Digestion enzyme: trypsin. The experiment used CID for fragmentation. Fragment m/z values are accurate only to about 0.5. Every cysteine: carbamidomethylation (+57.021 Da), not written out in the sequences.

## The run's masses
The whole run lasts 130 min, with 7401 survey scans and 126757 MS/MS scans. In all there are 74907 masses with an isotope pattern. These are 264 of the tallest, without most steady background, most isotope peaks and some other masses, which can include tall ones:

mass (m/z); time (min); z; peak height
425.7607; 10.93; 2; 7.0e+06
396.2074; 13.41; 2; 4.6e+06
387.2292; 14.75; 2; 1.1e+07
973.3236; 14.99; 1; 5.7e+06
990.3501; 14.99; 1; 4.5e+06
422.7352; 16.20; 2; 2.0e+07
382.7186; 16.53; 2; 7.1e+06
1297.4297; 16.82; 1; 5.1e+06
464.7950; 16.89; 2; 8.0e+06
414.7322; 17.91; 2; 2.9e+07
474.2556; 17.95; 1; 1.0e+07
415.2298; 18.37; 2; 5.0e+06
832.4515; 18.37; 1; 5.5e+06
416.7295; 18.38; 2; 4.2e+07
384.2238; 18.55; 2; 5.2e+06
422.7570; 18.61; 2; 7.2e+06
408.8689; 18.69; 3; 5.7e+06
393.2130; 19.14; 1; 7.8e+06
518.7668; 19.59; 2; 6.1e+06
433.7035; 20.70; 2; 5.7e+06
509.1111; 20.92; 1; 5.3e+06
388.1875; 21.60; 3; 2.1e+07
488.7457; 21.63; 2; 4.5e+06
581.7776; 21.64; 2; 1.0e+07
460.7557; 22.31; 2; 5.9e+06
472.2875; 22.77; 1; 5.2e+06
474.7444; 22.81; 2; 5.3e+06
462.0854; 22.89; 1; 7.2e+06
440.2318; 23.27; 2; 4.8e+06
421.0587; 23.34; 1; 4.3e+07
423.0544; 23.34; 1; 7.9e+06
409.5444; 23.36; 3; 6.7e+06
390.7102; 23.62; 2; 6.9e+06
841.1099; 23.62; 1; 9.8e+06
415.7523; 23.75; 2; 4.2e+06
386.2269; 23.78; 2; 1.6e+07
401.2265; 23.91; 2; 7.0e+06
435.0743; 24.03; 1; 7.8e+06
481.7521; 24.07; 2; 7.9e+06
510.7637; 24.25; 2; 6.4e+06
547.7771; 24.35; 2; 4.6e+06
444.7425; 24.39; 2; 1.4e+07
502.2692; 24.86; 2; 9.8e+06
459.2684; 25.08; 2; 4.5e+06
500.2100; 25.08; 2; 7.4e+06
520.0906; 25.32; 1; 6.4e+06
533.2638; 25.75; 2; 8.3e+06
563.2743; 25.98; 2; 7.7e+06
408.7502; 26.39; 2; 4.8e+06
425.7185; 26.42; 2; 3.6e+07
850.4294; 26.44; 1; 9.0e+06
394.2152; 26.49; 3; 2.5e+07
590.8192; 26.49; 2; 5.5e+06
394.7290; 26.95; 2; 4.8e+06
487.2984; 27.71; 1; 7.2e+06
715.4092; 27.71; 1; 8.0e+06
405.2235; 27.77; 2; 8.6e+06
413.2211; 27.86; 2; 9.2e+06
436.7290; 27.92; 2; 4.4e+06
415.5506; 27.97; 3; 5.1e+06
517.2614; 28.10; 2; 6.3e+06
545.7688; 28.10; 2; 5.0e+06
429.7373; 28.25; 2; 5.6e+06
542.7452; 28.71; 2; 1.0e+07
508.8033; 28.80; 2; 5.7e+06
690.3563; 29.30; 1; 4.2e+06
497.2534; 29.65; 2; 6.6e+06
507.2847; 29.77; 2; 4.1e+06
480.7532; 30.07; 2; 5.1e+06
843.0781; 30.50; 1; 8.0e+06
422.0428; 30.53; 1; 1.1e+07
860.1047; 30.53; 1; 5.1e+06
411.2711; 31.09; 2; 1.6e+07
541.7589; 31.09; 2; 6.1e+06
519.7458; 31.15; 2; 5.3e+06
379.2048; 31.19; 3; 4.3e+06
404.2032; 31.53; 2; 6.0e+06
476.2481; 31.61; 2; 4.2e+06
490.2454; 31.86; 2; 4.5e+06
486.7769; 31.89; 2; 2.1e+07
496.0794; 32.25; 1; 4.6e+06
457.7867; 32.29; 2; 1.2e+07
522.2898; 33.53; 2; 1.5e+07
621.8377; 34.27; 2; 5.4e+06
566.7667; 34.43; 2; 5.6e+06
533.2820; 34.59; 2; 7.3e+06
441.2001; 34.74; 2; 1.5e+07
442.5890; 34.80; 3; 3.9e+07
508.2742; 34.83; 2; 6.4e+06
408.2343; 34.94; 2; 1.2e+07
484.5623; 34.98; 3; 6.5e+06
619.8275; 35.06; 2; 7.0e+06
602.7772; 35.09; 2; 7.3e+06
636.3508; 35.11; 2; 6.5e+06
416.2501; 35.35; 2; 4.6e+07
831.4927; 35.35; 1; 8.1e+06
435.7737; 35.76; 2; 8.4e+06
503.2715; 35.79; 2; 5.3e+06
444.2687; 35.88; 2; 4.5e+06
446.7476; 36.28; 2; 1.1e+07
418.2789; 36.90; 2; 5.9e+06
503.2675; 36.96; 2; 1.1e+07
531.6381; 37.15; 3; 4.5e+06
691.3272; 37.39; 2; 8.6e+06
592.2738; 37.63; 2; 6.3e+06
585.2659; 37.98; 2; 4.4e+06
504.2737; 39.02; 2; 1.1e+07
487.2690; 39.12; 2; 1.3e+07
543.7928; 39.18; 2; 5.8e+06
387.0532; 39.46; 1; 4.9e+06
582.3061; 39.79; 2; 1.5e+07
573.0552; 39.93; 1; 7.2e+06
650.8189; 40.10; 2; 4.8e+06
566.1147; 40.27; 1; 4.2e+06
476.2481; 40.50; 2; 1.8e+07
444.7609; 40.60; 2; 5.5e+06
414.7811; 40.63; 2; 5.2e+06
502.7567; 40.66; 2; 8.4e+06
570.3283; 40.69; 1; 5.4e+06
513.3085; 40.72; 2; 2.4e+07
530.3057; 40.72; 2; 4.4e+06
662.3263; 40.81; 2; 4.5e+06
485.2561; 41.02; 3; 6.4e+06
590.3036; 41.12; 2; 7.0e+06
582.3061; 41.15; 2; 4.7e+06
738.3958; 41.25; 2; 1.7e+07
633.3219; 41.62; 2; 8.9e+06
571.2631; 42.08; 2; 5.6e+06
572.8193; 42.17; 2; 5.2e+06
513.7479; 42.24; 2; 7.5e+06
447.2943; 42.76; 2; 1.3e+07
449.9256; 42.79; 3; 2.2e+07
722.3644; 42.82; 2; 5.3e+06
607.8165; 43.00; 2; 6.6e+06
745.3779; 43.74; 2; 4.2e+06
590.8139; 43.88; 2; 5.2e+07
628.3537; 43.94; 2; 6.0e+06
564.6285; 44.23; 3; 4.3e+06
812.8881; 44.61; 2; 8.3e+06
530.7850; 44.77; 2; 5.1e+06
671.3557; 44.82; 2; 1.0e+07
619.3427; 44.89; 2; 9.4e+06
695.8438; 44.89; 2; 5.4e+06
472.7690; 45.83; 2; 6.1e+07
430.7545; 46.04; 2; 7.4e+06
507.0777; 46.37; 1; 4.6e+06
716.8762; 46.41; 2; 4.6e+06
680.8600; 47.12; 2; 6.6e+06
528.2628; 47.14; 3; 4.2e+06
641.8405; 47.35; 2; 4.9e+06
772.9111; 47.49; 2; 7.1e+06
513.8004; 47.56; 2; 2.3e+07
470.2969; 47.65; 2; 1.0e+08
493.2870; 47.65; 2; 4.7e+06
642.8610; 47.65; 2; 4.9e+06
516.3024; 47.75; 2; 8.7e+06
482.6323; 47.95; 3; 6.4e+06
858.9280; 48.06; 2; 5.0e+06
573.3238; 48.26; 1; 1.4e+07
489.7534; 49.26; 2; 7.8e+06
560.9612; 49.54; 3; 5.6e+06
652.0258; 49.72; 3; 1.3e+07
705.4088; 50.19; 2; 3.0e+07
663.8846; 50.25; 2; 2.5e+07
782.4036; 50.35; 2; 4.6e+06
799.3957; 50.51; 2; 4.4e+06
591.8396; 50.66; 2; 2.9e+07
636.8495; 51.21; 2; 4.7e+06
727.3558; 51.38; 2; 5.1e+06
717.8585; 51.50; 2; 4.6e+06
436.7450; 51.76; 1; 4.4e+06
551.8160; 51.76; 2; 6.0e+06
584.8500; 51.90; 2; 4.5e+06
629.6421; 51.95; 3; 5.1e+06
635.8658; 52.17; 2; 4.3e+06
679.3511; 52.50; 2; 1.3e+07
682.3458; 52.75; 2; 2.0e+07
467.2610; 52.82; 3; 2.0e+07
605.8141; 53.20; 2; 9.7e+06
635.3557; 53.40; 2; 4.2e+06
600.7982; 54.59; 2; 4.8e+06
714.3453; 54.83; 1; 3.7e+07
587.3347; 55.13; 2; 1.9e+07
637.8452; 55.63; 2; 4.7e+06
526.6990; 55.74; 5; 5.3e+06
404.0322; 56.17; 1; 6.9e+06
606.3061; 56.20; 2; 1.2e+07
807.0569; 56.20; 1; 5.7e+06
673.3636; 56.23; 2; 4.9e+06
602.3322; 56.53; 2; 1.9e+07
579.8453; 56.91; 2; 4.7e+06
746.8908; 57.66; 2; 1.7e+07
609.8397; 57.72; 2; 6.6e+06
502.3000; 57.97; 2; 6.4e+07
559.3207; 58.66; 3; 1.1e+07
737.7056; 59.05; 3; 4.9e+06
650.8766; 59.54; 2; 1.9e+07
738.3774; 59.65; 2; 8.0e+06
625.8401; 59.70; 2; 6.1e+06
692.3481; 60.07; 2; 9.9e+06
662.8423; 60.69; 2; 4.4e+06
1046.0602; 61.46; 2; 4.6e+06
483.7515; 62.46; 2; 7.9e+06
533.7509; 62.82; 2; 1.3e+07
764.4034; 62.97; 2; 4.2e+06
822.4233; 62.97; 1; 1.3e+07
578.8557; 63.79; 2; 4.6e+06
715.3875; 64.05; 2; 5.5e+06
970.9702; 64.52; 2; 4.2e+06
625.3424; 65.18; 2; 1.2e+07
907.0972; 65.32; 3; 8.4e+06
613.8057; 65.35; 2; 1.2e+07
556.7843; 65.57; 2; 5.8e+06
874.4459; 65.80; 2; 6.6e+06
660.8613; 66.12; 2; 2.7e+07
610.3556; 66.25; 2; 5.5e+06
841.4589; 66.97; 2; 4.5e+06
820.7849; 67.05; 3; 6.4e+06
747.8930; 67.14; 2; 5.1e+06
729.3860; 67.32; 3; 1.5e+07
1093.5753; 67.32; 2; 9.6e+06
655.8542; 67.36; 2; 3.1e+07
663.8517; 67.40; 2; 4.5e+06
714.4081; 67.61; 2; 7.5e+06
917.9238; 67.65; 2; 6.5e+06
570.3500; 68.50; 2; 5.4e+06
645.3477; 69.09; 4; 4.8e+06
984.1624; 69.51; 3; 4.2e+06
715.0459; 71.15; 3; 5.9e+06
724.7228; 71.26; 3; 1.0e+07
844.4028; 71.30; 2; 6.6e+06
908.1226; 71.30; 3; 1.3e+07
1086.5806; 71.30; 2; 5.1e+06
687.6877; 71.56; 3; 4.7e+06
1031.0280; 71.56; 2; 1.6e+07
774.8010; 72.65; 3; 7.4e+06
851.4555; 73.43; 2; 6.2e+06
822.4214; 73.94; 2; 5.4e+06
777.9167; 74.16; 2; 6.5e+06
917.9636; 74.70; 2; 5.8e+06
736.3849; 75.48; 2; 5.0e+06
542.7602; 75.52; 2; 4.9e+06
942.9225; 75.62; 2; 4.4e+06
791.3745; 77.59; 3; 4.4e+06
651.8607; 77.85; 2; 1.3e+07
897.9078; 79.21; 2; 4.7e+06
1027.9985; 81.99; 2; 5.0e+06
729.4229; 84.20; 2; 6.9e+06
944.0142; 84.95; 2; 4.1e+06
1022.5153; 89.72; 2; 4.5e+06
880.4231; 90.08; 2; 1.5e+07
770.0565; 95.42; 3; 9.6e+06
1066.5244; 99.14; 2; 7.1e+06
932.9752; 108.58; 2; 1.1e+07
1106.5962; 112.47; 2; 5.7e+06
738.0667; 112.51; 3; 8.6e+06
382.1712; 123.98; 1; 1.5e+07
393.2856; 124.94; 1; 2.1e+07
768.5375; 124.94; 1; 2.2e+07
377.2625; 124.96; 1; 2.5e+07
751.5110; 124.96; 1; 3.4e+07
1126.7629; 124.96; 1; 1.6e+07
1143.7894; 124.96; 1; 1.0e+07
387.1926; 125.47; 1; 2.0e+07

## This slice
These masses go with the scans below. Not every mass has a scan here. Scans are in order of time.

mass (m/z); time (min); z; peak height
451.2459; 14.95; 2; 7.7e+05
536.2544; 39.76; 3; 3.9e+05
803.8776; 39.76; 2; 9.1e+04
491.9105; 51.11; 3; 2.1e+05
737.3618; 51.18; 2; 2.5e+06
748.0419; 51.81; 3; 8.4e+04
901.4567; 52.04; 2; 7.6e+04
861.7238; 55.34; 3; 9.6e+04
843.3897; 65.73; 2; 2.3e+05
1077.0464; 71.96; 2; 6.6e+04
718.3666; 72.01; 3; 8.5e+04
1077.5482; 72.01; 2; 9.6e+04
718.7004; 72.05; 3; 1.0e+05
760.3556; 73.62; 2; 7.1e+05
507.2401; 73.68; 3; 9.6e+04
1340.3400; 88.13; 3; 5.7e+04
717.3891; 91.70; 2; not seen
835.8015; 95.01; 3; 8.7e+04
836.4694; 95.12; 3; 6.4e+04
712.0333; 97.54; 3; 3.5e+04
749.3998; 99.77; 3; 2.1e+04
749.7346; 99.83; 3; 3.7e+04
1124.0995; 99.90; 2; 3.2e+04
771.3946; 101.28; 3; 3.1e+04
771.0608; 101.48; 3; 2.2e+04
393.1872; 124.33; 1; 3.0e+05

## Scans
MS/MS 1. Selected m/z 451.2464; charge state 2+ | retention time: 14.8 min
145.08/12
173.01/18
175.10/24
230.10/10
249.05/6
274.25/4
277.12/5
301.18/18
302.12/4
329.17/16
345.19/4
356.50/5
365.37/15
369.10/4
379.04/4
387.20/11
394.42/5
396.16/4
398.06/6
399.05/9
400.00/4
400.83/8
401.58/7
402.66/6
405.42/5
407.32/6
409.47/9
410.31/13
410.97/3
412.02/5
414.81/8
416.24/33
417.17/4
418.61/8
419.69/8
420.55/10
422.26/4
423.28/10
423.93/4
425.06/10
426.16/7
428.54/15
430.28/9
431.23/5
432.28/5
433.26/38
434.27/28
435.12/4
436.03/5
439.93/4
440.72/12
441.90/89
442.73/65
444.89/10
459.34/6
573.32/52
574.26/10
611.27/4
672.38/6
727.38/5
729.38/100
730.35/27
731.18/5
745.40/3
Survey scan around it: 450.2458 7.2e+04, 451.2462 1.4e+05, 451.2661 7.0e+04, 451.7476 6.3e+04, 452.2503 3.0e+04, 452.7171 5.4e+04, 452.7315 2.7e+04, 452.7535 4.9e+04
Identified fragments: y7 at 729.38, precursor-H2O++ at 441.90, y5 at 573.32, y7 M+1 at 730.35, y1 at 175.10, b2 at 173.01, a4 at 301.18, b4 at 329.17, y7++ at 365.37, a2 at 145.08, b3 at 230.10, y5 M+1 at 574.26, y4 at 459.34, y6 at 672.38, b8 at 727.38, y3 at 345.19, y2 at 274.25, b7-NH3 at 611.27
Match: TAGVNNAVR (confidence 99%)

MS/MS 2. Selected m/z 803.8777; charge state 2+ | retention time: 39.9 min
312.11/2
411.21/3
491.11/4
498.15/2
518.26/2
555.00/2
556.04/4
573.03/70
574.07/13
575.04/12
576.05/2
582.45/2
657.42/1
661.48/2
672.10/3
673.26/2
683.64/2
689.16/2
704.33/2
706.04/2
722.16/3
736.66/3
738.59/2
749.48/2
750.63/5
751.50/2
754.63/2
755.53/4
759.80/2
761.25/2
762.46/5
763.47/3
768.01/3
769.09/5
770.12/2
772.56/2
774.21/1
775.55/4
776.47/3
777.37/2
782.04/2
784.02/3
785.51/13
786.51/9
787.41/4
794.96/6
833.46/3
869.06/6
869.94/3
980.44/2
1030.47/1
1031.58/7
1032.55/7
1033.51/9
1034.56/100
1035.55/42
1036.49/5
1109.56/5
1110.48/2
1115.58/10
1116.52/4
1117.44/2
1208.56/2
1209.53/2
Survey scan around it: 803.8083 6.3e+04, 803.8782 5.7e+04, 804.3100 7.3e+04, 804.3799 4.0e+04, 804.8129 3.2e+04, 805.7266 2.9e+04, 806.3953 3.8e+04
Identified fragments: precursor-H2O++ at 794.96, y7 at 762.46, y10 at 1109.56, y14++ at 775.55, y8 at 833.46, y11 at 1208.56, y11 M+1 at 1209.53, y10 M+1 at 1110.48
Match: GFGHVEFATAEDAQK (confidence 99%)

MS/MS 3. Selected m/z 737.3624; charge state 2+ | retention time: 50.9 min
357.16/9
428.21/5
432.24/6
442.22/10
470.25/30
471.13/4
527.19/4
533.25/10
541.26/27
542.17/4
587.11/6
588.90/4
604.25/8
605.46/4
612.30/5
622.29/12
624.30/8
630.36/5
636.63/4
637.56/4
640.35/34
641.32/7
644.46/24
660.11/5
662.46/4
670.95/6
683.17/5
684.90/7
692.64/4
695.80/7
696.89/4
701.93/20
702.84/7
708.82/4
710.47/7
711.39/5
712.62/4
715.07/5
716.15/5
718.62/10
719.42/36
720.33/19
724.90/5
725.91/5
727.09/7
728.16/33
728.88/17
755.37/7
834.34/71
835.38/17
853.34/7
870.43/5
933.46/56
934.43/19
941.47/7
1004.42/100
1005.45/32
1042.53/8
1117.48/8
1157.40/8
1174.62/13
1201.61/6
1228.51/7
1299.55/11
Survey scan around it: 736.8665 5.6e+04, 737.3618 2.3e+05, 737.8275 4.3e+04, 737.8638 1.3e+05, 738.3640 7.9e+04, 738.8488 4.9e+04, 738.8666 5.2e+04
Identified fragments: y10 at 1004.42, y8 at 834.34, y9 at 933.46, y7 at 719.42, b7 at 640.35, precursor-H2O++ at 728.16, y10 M+1 at 1005.45, b5 at 470.25, b6 at 541.26, y13++ at 644.46, y14++ at 701.93, y7 M+1 at 720.33, y9 M+1 at 934.43, y8 M+1 at 835.38, y12 at 1174.62, b7-H2O at 622.29, b14 at 1299.55, a5 at 442.22, y5 at 533.25, b4 at 357.16, y6 at 604.25, y11 at 1117.48, b11 at 1042.53, b13 at 1228.51, b10 at 941.47, b8 at 755.37, b7 M+1 at 641.32, y4 at 432.24, b9 at 870.43, b5 M+1 at 471.13, b6 M+1 at 542.17
Match: ADIGIAVDDATDAAR (confidence 99%)

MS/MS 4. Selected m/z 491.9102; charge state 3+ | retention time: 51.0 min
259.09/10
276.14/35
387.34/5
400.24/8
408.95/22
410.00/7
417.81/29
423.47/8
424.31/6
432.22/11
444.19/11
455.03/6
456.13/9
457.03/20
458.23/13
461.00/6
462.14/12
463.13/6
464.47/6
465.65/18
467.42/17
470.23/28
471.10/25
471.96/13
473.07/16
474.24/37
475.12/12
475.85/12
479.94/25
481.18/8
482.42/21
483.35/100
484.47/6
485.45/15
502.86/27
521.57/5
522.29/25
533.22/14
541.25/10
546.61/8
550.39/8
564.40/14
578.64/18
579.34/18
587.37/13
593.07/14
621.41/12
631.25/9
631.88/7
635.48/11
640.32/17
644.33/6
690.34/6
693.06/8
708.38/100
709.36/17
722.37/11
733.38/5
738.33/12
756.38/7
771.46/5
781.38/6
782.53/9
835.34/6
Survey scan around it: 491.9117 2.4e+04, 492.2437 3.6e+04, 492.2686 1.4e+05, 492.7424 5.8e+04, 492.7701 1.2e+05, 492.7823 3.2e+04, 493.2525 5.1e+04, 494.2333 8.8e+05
The same neutral mass as scan 3, in a different charge state and at about the same time. The peaks in common include that scan's b5, b6, b7, y4, y5 and y13++.
Identified fragments: y8++ at 417.81, b5 at 470.23, y10++ at 502.86, y9++ at 467.42, b7 at 640.32, y5 at 533.22, y4 at 432.22, b6 at 541.25, y13++ at 644.33
Match: ADIGIAVDDATDAAR (confidence 99%)

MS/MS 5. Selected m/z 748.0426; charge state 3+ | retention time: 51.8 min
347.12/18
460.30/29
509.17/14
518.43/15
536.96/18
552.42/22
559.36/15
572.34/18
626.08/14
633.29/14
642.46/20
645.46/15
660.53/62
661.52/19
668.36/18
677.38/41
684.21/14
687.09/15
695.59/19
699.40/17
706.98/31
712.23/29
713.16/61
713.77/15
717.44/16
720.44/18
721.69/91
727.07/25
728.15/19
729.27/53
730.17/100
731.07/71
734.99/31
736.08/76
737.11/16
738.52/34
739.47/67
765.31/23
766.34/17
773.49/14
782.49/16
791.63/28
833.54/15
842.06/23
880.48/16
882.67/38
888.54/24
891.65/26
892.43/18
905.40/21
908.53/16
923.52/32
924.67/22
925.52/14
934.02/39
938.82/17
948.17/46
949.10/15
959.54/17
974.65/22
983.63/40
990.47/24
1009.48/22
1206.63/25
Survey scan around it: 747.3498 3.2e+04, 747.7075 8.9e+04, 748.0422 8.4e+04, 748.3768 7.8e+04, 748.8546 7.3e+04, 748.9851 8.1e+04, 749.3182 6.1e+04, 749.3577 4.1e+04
Identified fragments: y6 at 660.53, b19++ at 948.17, b14++ at 677.38, b20++ at 983.63, b18-H2O++ at 882.67, b15++ at 734.99, y4 at 460.30, b16++ at 791.63, b18++ at 891.65, y11 at 1206.63, y8 at 888.54, b17++ at 842.06, b20-H2O++ at 974.65, y6 M+1 at 661.52, b14-H2O++ at 668.36, y3 at 347.12, y9 at 959.54, b16-H2O++ at 782.49, b11++ at 518.43, y5 at 559.36, y7 at 773.49
Match: AAVHAACGPTVSCADITVLATR picked at isotope +1 (confidence 90%)

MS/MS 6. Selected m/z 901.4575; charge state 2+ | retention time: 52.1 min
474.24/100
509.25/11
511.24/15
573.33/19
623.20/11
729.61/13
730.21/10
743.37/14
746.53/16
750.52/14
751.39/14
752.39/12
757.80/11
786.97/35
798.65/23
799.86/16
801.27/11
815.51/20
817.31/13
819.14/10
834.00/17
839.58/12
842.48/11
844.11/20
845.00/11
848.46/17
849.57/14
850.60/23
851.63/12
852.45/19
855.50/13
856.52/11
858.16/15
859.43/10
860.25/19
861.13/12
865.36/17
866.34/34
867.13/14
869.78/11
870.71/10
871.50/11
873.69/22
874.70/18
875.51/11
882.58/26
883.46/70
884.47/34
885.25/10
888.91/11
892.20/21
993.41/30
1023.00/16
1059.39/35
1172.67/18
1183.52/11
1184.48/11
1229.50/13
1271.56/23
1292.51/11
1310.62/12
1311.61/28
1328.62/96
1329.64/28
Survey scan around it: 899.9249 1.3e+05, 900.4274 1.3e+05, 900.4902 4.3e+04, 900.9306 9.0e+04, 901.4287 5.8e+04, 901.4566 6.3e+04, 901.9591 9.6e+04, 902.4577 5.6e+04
Identified fragments: y4 at 474.24, b13 at 1328.62, y9 at 1059.39, y14-H2O++ at 786.97, b13 M+1 at 1329.64, b13-NH3 at 1311.61, y11 at 1271.56, y7 at 815.51, y5 at 573.33, y10 at 1172.67, y13++ at 746.53, b8 at 743.37, b12 at 1229.50, b13-H2O at 1310.62
Match: GGPVGYVIDENQVPTTR (confidence 99%)

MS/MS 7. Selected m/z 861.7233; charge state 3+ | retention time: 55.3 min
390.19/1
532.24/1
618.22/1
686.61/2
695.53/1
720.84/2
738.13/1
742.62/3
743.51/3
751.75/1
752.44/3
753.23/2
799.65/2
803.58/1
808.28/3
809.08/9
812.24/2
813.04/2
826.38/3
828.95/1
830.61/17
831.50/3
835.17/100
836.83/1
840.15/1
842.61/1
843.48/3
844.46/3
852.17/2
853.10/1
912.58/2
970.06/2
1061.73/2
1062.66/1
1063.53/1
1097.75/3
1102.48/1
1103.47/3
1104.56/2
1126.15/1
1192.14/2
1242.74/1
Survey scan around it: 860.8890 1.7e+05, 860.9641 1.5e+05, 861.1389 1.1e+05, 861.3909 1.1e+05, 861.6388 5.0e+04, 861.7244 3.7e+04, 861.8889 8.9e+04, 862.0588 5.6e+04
Identified fragments: b19++ at 1097.75
Match: VTEEEEDEEYLKEEDALAAGGTR (confidence 90%)

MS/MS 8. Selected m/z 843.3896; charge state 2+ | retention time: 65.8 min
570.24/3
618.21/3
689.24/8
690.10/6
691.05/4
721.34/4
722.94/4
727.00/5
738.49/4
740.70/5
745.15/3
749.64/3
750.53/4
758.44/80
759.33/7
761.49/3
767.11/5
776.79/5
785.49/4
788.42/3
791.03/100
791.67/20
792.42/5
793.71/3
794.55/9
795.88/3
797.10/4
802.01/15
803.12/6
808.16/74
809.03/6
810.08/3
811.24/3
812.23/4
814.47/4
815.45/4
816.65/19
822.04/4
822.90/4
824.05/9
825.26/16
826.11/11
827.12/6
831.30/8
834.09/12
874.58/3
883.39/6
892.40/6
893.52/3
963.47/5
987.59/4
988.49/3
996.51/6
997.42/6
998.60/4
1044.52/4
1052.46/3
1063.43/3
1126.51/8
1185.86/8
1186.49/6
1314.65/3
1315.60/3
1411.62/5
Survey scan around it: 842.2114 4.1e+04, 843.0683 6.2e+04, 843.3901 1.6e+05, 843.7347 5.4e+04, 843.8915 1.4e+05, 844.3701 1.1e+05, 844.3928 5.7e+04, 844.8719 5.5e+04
Identified fragments: y13++ at 758.44, precursor-H2O++ at 834.09, b7 at 794.55, y10 at 1126.51, y8 at 892.40, y9 at 963.47, b12 at 1411.62, y8 M+1 at 893.52, b9 at 1052.46
Match: GLPYEYAEEDLMAGK (confidence 99%)

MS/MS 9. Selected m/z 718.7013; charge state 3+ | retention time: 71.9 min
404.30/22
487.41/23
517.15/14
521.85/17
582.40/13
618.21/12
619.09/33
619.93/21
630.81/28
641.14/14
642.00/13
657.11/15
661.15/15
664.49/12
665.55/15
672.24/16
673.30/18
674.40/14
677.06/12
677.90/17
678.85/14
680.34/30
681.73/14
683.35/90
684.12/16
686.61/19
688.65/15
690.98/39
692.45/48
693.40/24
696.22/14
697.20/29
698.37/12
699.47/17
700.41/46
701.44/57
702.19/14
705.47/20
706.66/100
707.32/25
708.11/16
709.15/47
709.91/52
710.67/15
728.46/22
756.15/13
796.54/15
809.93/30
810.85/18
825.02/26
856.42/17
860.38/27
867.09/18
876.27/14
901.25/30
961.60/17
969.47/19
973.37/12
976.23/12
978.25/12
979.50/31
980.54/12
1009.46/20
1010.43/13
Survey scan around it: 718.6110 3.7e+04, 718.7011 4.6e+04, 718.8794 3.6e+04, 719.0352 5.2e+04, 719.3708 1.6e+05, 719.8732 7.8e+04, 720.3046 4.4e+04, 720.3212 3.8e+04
Identified fragments: y9 at 979.50, y6 at 680.34, b15-H2O++ at 809.93, b8 at 860.38, y4 at 404.30, y5 at 517.15, y9 M+1 at 980.54, y18++ at 978.25, b9 at 973.37
Match: TPTEVNAFLSNPTTYISAAR picked at isotope +1 (confidence 60%)

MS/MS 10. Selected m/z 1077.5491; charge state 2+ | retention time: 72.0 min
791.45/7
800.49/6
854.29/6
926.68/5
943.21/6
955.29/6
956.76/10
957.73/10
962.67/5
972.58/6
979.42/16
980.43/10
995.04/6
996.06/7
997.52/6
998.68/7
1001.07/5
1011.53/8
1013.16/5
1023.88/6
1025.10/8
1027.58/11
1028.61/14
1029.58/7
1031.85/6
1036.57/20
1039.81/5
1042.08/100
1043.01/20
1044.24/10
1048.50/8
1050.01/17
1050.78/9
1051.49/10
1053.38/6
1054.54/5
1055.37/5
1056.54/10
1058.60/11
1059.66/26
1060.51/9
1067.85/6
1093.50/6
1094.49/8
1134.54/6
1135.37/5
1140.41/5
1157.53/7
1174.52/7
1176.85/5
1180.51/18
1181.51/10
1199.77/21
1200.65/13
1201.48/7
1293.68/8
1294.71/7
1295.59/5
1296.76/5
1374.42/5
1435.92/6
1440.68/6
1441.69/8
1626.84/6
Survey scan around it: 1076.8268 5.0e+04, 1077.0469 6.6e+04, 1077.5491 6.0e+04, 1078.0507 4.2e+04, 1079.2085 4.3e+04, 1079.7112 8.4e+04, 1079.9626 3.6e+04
Identified fragments: y11 at 1180.51, y9 at 979.42, y9 M+1 at 980.43, y11 M+1 at 1181.51, y12 at 1293.68, b11-NH3 at 1157.53, b11 at 1174.52, y12 M+1 at 1294.71, y13 at 1440.68, y10 at 1093.50
Match: TPTEVNAFLSNPTTYISAAR picked at isotope +1 (confidence 90%)

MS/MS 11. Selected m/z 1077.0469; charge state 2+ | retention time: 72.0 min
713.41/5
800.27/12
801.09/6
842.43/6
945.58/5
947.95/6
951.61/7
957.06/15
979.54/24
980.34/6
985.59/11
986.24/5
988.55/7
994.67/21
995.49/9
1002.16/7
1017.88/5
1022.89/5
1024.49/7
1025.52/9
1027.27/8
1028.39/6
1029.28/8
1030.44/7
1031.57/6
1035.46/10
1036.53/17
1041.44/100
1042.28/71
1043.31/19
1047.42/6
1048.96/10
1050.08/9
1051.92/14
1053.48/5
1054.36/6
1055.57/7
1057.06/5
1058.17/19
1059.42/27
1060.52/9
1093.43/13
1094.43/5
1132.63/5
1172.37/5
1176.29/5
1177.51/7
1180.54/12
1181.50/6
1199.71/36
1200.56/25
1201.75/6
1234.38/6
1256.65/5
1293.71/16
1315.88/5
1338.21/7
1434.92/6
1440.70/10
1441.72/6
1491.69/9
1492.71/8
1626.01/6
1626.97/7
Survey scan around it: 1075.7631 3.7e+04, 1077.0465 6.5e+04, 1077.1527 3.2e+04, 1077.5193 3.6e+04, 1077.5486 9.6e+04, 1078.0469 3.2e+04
Identified fragments: y9 at 979.54, y12 at 1293.71, y10 at 1093.43, y11 at 1180.54, y13 at 1440.70, b10 at 1060.52, b8-H2O at 842.43, y13 M+1 at 1441.72, y9 M+1 at 980.34, y11 M+1 at 1181.50, b7 at 713.41, y10 M+1 at 1094.43
Match: TPTEVNAFLSNPTTYISAAR (confidence 90%)

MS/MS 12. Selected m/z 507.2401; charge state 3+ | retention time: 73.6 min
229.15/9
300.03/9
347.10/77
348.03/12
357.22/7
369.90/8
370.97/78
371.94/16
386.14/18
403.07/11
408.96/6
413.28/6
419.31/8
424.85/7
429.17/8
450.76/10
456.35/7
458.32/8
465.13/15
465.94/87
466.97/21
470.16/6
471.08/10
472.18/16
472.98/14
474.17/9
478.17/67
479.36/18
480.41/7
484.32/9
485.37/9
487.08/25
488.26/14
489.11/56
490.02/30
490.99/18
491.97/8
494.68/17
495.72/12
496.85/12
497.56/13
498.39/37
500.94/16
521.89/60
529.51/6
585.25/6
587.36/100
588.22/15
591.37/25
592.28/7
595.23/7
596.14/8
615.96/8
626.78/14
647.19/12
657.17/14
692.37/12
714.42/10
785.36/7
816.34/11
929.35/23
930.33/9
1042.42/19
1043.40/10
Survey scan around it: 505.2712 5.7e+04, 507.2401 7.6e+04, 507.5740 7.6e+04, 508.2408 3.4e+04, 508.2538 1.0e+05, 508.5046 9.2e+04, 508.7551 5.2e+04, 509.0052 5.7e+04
Identified fragments: b11++ at 587.36, y3 at 347.10, y4 at 478.17, b10++ at 521.89, a5 at 489.11, y5 at 591.37, b9 at 929.35, b10 at 1042.42, y4 M+1 at 479.36, b9++ at 465.13, b8 or y7-NH3 at 816.34, b4 at 403.07, b10 M+1 at 1043.40, b9 M+1 at 930.33, b12++ at 615.96, y5 M+1 at 592.28, b9-H2O++ at 456.35
Match: DSAENLGELLMGDR (confidence 90%)

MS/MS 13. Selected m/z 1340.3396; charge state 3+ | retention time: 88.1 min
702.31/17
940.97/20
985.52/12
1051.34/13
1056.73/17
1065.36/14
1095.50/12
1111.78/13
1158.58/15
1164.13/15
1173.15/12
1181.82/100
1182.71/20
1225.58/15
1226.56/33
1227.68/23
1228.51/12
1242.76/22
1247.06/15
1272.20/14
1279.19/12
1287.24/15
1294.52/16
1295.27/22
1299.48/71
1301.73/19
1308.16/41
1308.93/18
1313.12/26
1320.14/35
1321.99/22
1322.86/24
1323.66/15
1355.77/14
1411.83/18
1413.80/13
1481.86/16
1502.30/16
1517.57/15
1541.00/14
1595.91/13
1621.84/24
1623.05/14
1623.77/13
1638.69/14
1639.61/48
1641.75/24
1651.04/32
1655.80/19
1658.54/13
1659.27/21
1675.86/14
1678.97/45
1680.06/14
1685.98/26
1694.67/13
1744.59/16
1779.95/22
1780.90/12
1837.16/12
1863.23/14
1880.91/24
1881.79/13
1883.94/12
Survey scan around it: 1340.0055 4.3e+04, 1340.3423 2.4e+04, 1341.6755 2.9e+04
Identified fragments: y25++ at 1181.82, y18 at 1678.97, y13 at 1226.56, y34++ at 1685.98, y17 at 1621.84, y20 at 1880.91, y13 M+1 at 1227.68, y19 or y36++ at 1779.95, b33++ at 1659.27, y20++ at 940.97, b15 at 1655.80, y15 at 1411.83, y11 at 1056.73, b25-H2O++ at 1294.52, b24++ at 1247.06, y18 M+1 at 1680.06, b15-NH3 at 1638.69, y20 M+1 at 1881.79, y10 at 985.52
Match: QWGSSTPGHPENFETPGVEVTTGPLGQGIANAVGLALAEK picked at isotope +2 (confidence 85%)

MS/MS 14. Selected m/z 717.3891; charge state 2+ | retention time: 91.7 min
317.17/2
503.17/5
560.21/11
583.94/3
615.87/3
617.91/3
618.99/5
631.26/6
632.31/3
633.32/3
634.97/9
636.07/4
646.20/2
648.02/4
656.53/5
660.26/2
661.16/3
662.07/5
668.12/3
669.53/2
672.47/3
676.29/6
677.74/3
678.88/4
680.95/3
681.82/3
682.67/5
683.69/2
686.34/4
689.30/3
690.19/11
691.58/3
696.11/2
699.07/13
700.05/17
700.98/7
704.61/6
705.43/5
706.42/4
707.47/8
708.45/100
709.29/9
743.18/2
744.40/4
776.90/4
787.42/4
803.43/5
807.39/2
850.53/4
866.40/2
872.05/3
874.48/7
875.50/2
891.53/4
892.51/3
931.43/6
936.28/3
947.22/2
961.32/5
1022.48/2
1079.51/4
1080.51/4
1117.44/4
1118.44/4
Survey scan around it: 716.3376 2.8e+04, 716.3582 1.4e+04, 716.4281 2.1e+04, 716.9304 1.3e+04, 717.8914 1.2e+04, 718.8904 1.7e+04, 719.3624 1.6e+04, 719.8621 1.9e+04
Identified fragments: precursor-H2O++ at 708.45, y5 at 560.21, b7 at 690.19, b10 at 931.43, y6 at 631.26, b8 at 803.43, y4 at 503.17, y7 at 744.40, b11 at 1117.44, y10 at 1079.51, y10 M+1 at 1080.51, y6 M+1 at 632.31, y3 at 317.17, y9 at 1022.48
Match: AGILGMFLAGWAAR (confidence 99%)

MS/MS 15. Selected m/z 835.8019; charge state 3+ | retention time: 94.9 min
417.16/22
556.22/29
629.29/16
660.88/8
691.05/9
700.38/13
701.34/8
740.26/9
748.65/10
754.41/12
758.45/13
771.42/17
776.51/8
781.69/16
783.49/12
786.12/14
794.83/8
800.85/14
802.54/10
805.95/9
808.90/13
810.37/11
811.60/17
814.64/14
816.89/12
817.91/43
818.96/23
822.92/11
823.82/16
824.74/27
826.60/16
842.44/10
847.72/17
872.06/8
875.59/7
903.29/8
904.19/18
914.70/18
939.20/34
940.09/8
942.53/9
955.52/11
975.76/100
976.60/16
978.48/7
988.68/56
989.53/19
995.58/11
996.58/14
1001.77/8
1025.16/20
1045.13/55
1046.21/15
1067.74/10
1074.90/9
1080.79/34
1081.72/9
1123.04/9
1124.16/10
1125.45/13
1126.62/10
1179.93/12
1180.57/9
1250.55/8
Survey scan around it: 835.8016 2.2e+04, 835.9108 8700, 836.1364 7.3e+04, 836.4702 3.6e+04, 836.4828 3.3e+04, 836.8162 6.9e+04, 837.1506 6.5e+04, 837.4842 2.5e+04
Identified fragments: y19++ at 975.76, b21++ at 988.68, b22++ at 1045.13, b20++ at 939.20, b23++ at 1080.79, b7 at 556.22, y4 at 417.16, y20++ at 1025.16, y8 at 771.42, y6 at 629.29, b11 at 996.58, b12 at 1125.45, y7 at 700.38, y8-NH3 or a9 at 754.41, y10 at 955.52, b12 M+1 at 1126.62, y9 at 842.44, y21++ at 1074.90, y14++ at 691.05, b11-H2O at 978.48
Match: AGASAVVPETLEPSLQLAAAVLAQAK (confidence 90%)

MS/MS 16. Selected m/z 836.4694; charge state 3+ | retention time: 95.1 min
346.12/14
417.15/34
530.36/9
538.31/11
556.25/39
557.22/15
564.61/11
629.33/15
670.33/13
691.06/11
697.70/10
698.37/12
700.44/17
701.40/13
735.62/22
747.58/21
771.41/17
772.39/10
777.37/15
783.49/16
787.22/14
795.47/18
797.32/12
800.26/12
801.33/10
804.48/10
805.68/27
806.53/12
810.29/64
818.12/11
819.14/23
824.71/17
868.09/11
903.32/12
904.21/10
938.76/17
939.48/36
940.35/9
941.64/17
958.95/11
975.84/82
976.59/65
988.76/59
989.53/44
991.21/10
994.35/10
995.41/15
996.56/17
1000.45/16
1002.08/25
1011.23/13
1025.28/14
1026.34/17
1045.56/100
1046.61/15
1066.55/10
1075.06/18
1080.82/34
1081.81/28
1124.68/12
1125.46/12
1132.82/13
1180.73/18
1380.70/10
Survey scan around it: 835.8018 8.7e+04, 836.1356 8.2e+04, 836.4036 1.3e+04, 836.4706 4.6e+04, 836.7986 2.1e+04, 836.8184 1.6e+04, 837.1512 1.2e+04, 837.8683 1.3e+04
Identified fragments: b22++ at 1045.56, y19++ at 975.84, b21++ at 988.76, b7 at 556.25, b20++ at 939.48, y4 at 417.15, b23++ at 1080.82, y21++ at 1075.06, y8 at 771.41, y7 at 700.44, b11 at 996.56, b7 M+1 at 557.22, y6 at 629.33, y3 at 346.12, y20++ at 1025.28, b7-H2O at 538.31, y14++ at 691.06, b18++ at 868.09, y8 M+1 at 772.39, y11-NH3 at 1066.55, y14 at 1380.70, y5 at 530.36
Match: AGASAVVPETLEPSLQLAAAVLAQAK picked at isotope +2 (confidence 90%)

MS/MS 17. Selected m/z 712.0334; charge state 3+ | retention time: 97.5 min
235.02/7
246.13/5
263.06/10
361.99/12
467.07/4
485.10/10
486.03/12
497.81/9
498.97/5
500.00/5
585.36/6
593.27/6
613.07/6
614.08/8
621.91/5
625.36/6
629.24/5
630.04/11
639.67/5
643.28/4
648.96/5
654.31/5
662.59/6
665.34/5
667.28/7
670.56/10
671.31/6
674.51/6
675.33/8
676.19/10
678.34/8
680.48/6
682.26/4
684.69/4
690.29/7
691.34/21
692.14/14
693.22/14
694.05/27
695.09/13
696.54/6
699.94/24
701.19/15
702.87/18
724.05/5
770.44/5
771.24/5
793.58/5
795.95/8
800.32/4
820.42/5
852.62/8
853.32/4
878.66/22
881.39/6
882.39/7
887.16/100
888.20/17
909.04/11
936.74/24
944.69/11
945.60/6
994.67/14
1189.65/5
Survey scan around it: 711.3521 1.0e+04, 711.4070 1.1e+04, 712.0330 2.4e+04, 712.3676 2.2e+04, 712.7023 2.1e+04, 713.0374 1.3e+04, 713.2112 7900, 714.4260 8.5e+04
Identified fragments: y16++ at 887.16, y12-H2O++ at 694.05, y17++ at 936.74, y12++ at 702.87, b18++ at 994.67, b3 at 361.99, b2 at 263.06, y11++ at 667.28, a2 at 235.02, y5 at 585.36, y2 at 246.13
Match: DFVPSALAFLMNNEPEIVK (confidence 90%)

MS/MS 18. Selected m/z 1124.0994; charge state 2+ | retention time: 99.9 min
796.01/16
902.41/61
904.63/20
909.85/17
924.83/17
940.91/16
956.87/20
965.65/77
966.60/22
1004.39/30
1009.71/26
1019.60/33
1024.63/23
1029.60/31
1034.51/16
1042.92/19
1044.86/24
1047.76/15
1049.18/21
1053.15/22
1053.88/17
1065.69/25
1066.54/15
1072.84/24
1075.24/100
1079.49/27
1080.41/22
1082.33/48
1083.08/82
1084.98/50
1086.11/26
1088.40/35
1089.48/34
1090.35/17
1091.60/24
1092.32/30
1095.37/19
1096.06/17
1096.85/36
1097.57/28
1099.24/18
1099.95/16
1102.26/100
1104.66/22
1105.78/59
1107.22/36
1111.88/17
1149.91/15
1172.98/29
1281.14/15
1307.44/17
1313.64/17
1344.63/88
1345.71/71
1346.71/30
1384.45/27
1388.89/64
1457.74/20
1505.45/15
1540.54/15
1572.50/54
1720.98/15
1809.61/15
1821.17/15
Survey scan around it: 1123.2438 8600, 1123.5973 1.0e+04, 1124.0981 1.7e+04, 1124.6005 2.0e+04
Identified fragments: y13 at 1344.63, y18++ at 965.65, y13 M+1 at 1345.71, b8 at 902.41, y15 at 1572.50, y10 at 1019.60, y19++ at 1029.60, y14 at 1457.74, y20++ or b10-NH3 at 1095.37
Match: GMQPLFDLPLDGFVNSLAIAK picked at isotope +1 (confidence 60%)

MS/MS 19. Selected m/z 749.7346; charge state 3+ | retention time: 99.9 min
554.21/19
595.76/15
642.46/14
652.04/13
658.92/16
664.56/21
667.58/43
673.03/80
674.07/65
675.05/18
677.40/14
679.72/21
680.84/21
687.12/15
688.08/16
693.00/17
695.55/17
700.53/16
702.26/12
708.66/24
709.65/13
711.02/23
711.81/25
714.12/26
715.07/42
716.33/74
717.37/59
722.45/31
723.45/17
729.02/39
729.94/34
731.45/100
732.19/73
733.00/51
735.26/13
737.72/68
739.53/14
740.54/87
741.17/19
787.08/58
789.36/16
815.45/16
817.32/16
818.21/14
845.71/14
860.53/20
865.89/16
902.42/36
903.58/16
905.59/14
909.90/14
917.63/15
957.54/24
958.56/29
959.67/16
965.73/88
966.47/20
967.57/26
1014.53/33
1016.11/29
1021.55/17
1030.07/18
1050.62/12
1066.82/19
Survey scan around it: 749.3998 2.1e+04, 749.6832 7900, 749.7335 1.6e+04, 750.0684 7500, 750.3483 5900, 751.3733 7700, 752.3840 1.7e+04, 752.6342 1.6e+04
Identified fragments: y18++ at 965.73, y13++ at 673.03, y7 at 716.33, y15++ at 787.08, b8 at 902.42, b18++ at 958.56, y16++ at 860.53, y8 at 815.45, b8 M+1 at 903.58, b7 at 789.36, b20++ at 1050.62
Match: GMQPLFDLPLDGFVNSLAIAK picked at isotope +1 (confidence 85%)

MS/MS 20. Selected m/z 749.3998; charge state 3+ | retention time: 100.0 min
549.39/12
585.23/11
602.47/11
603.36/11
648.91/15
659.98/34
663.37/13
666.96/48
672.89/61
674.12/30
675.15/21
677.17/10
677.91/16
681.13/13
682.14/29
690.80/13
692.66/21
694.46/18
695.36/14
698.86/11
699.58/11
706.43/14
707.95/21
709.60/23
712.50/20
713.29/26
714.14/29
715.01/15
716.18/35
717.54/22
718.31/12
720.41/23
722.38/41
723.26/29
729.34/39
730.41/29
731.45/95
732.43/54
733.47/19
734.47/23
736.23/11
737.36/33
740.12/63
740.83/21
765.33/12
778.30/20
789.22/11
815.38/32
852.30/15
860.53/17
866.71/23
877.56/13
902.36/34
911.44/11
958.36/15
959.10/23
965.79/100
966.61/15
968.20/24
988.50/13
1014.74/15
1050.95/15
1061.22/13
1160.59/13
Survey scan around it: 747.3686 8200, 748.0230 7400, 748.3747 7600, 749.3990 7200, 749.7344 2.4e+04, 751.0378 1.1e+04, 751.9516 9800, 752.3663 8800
Identified fragments: y18++ at 965.79, y13++ at 672.89, y14++ at 729.34, y7 or b13++ at 716.18, b8 at 902.36, y8 at 815.38, y16++ at 860.53, b18++ at 958.36, b7 at 789.22
Match: GMQPLFDLPLDGFVNSLAIAK (confidence 90%)

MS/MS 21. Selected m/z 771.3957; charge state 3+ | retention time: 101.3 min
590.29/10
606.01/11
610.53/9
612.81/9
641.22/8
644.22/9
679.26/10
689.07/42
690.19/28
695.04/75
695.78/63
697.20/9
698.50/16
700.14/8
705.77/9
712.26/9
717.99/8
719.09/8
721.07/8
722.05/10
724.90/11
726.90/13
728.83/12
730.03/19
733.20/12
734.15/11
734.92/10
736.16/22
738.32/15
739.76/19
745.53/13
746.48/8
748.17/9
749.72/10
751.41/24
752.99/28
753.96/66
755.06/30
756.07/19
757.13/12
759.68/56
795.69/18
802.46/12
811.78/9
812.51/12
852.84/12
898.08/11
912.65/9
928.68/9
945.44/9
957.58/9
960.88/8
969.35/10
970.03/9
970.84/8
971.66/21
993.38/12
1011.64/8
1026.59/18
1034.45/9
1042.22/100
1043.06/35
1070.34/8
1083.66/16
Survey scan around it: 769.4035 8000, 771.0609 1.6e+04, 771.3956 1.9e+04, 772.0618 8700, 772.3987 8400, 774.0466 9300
Identified fragments: nothing assigned
Match: not identified

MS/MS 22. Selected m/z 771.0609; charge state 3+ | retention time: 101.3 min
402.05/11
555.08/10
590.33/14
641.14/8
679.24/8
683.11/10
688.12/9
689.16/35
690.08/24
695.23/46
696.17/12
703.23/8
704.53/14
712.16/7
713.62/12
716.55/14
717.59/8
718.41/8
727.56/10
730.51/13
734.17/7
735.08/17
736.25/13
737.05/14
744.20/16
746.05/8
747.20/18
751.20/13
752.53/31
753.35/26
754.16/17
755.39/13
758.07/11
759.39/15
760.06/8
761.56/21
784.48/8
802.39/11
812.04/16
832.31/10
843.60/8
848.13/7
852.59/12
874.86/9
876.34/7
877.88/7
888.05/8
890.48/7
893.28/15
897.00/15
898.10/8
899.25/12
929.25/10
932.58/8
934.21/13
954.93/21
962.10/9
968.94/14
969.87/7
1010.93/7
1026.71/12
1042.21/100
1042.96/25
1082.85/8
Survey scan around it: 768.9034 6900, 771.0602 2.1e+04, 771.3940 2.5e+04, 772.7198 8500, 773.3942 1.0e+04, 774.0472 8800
Identified fragments: y18++ at 1042.21, y6 or b6 at 689.16, y14++ or b14++ at 812.04, y15++ at 893.28, y5 at 590.33, b18++ at 1026.71, y7 or b7 at 802.39, y16++ at 929.25, b17++ at 962.10, b19++ at 1082.85, y12++ at 712.16
Match: DLPEAYLSTLYDQIVSNEIK (confidence 90%)

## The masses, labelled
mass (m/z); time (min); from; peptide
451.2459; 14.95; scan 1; TAGVNNAVR
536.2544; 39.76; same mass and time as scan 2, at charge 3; GFGHVEFATAEDAQK
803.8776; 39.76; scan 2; GFGHVEFATAEDAQK
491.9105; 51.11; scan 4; ADIGIAVDDATDAAR
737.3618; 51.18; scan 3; ADIGIAVDDATDAAR
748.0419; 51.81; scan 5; AAVHAACGPTVSCADITVLATR picked at isotope +1
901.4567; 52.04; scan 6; GGPVGYVIDENQVPTTR
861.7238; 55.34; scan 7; VTEEEEDEEYLKEEDALAAGGTR
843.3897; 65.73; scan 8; GLPYEYAEEDLMAGK
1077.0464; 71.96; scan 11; TPTEVNAFLSNPTTYISAAR
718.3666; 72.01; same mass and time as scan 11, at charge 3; TPTEVNAFLSNPTTYISAAR
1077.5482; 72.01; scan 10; TPTEVNAFLSNPTTYISAAR picked at isotope +1
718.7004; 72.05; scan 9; TPTEVNAFLSNPTTYISAAR picked at isotope +1 (uncertain)
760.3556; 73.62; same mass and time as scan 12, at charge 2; DSAENLGELLMGDR
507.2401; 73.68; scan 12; DSAENLGELLMGDR
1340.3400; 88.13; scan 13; QWGSSTPGHPENFETPGVEVTTGPLGQGIANAVGLALAEK picked at isotope +2
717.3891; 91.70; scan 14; AGILGMFLAGWAAR
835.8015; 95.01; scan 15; AGASAVVPETLEPSLQLAAAVLAQAK
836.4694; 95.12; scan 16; AGASAVVPETLEPSLQLAAAVLAQAK picked at isotope +2
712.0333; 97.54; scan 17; DFVPSALAFLMNNEPEIVK
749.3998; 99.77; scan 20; GMQPLFDLPLDGFVNSLAIAK
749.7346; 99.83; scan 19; GMQPLFDLPLDGFVNSLAIAK picked at isotope +1
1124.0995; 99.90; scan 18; GMQPLFDLPLDGFVNSLAIAK picked at isotope +1 (uncertain)
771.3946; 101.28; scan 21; unassigned
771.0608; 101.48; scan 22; DLPEAYLSTLYDQIVSNEIK
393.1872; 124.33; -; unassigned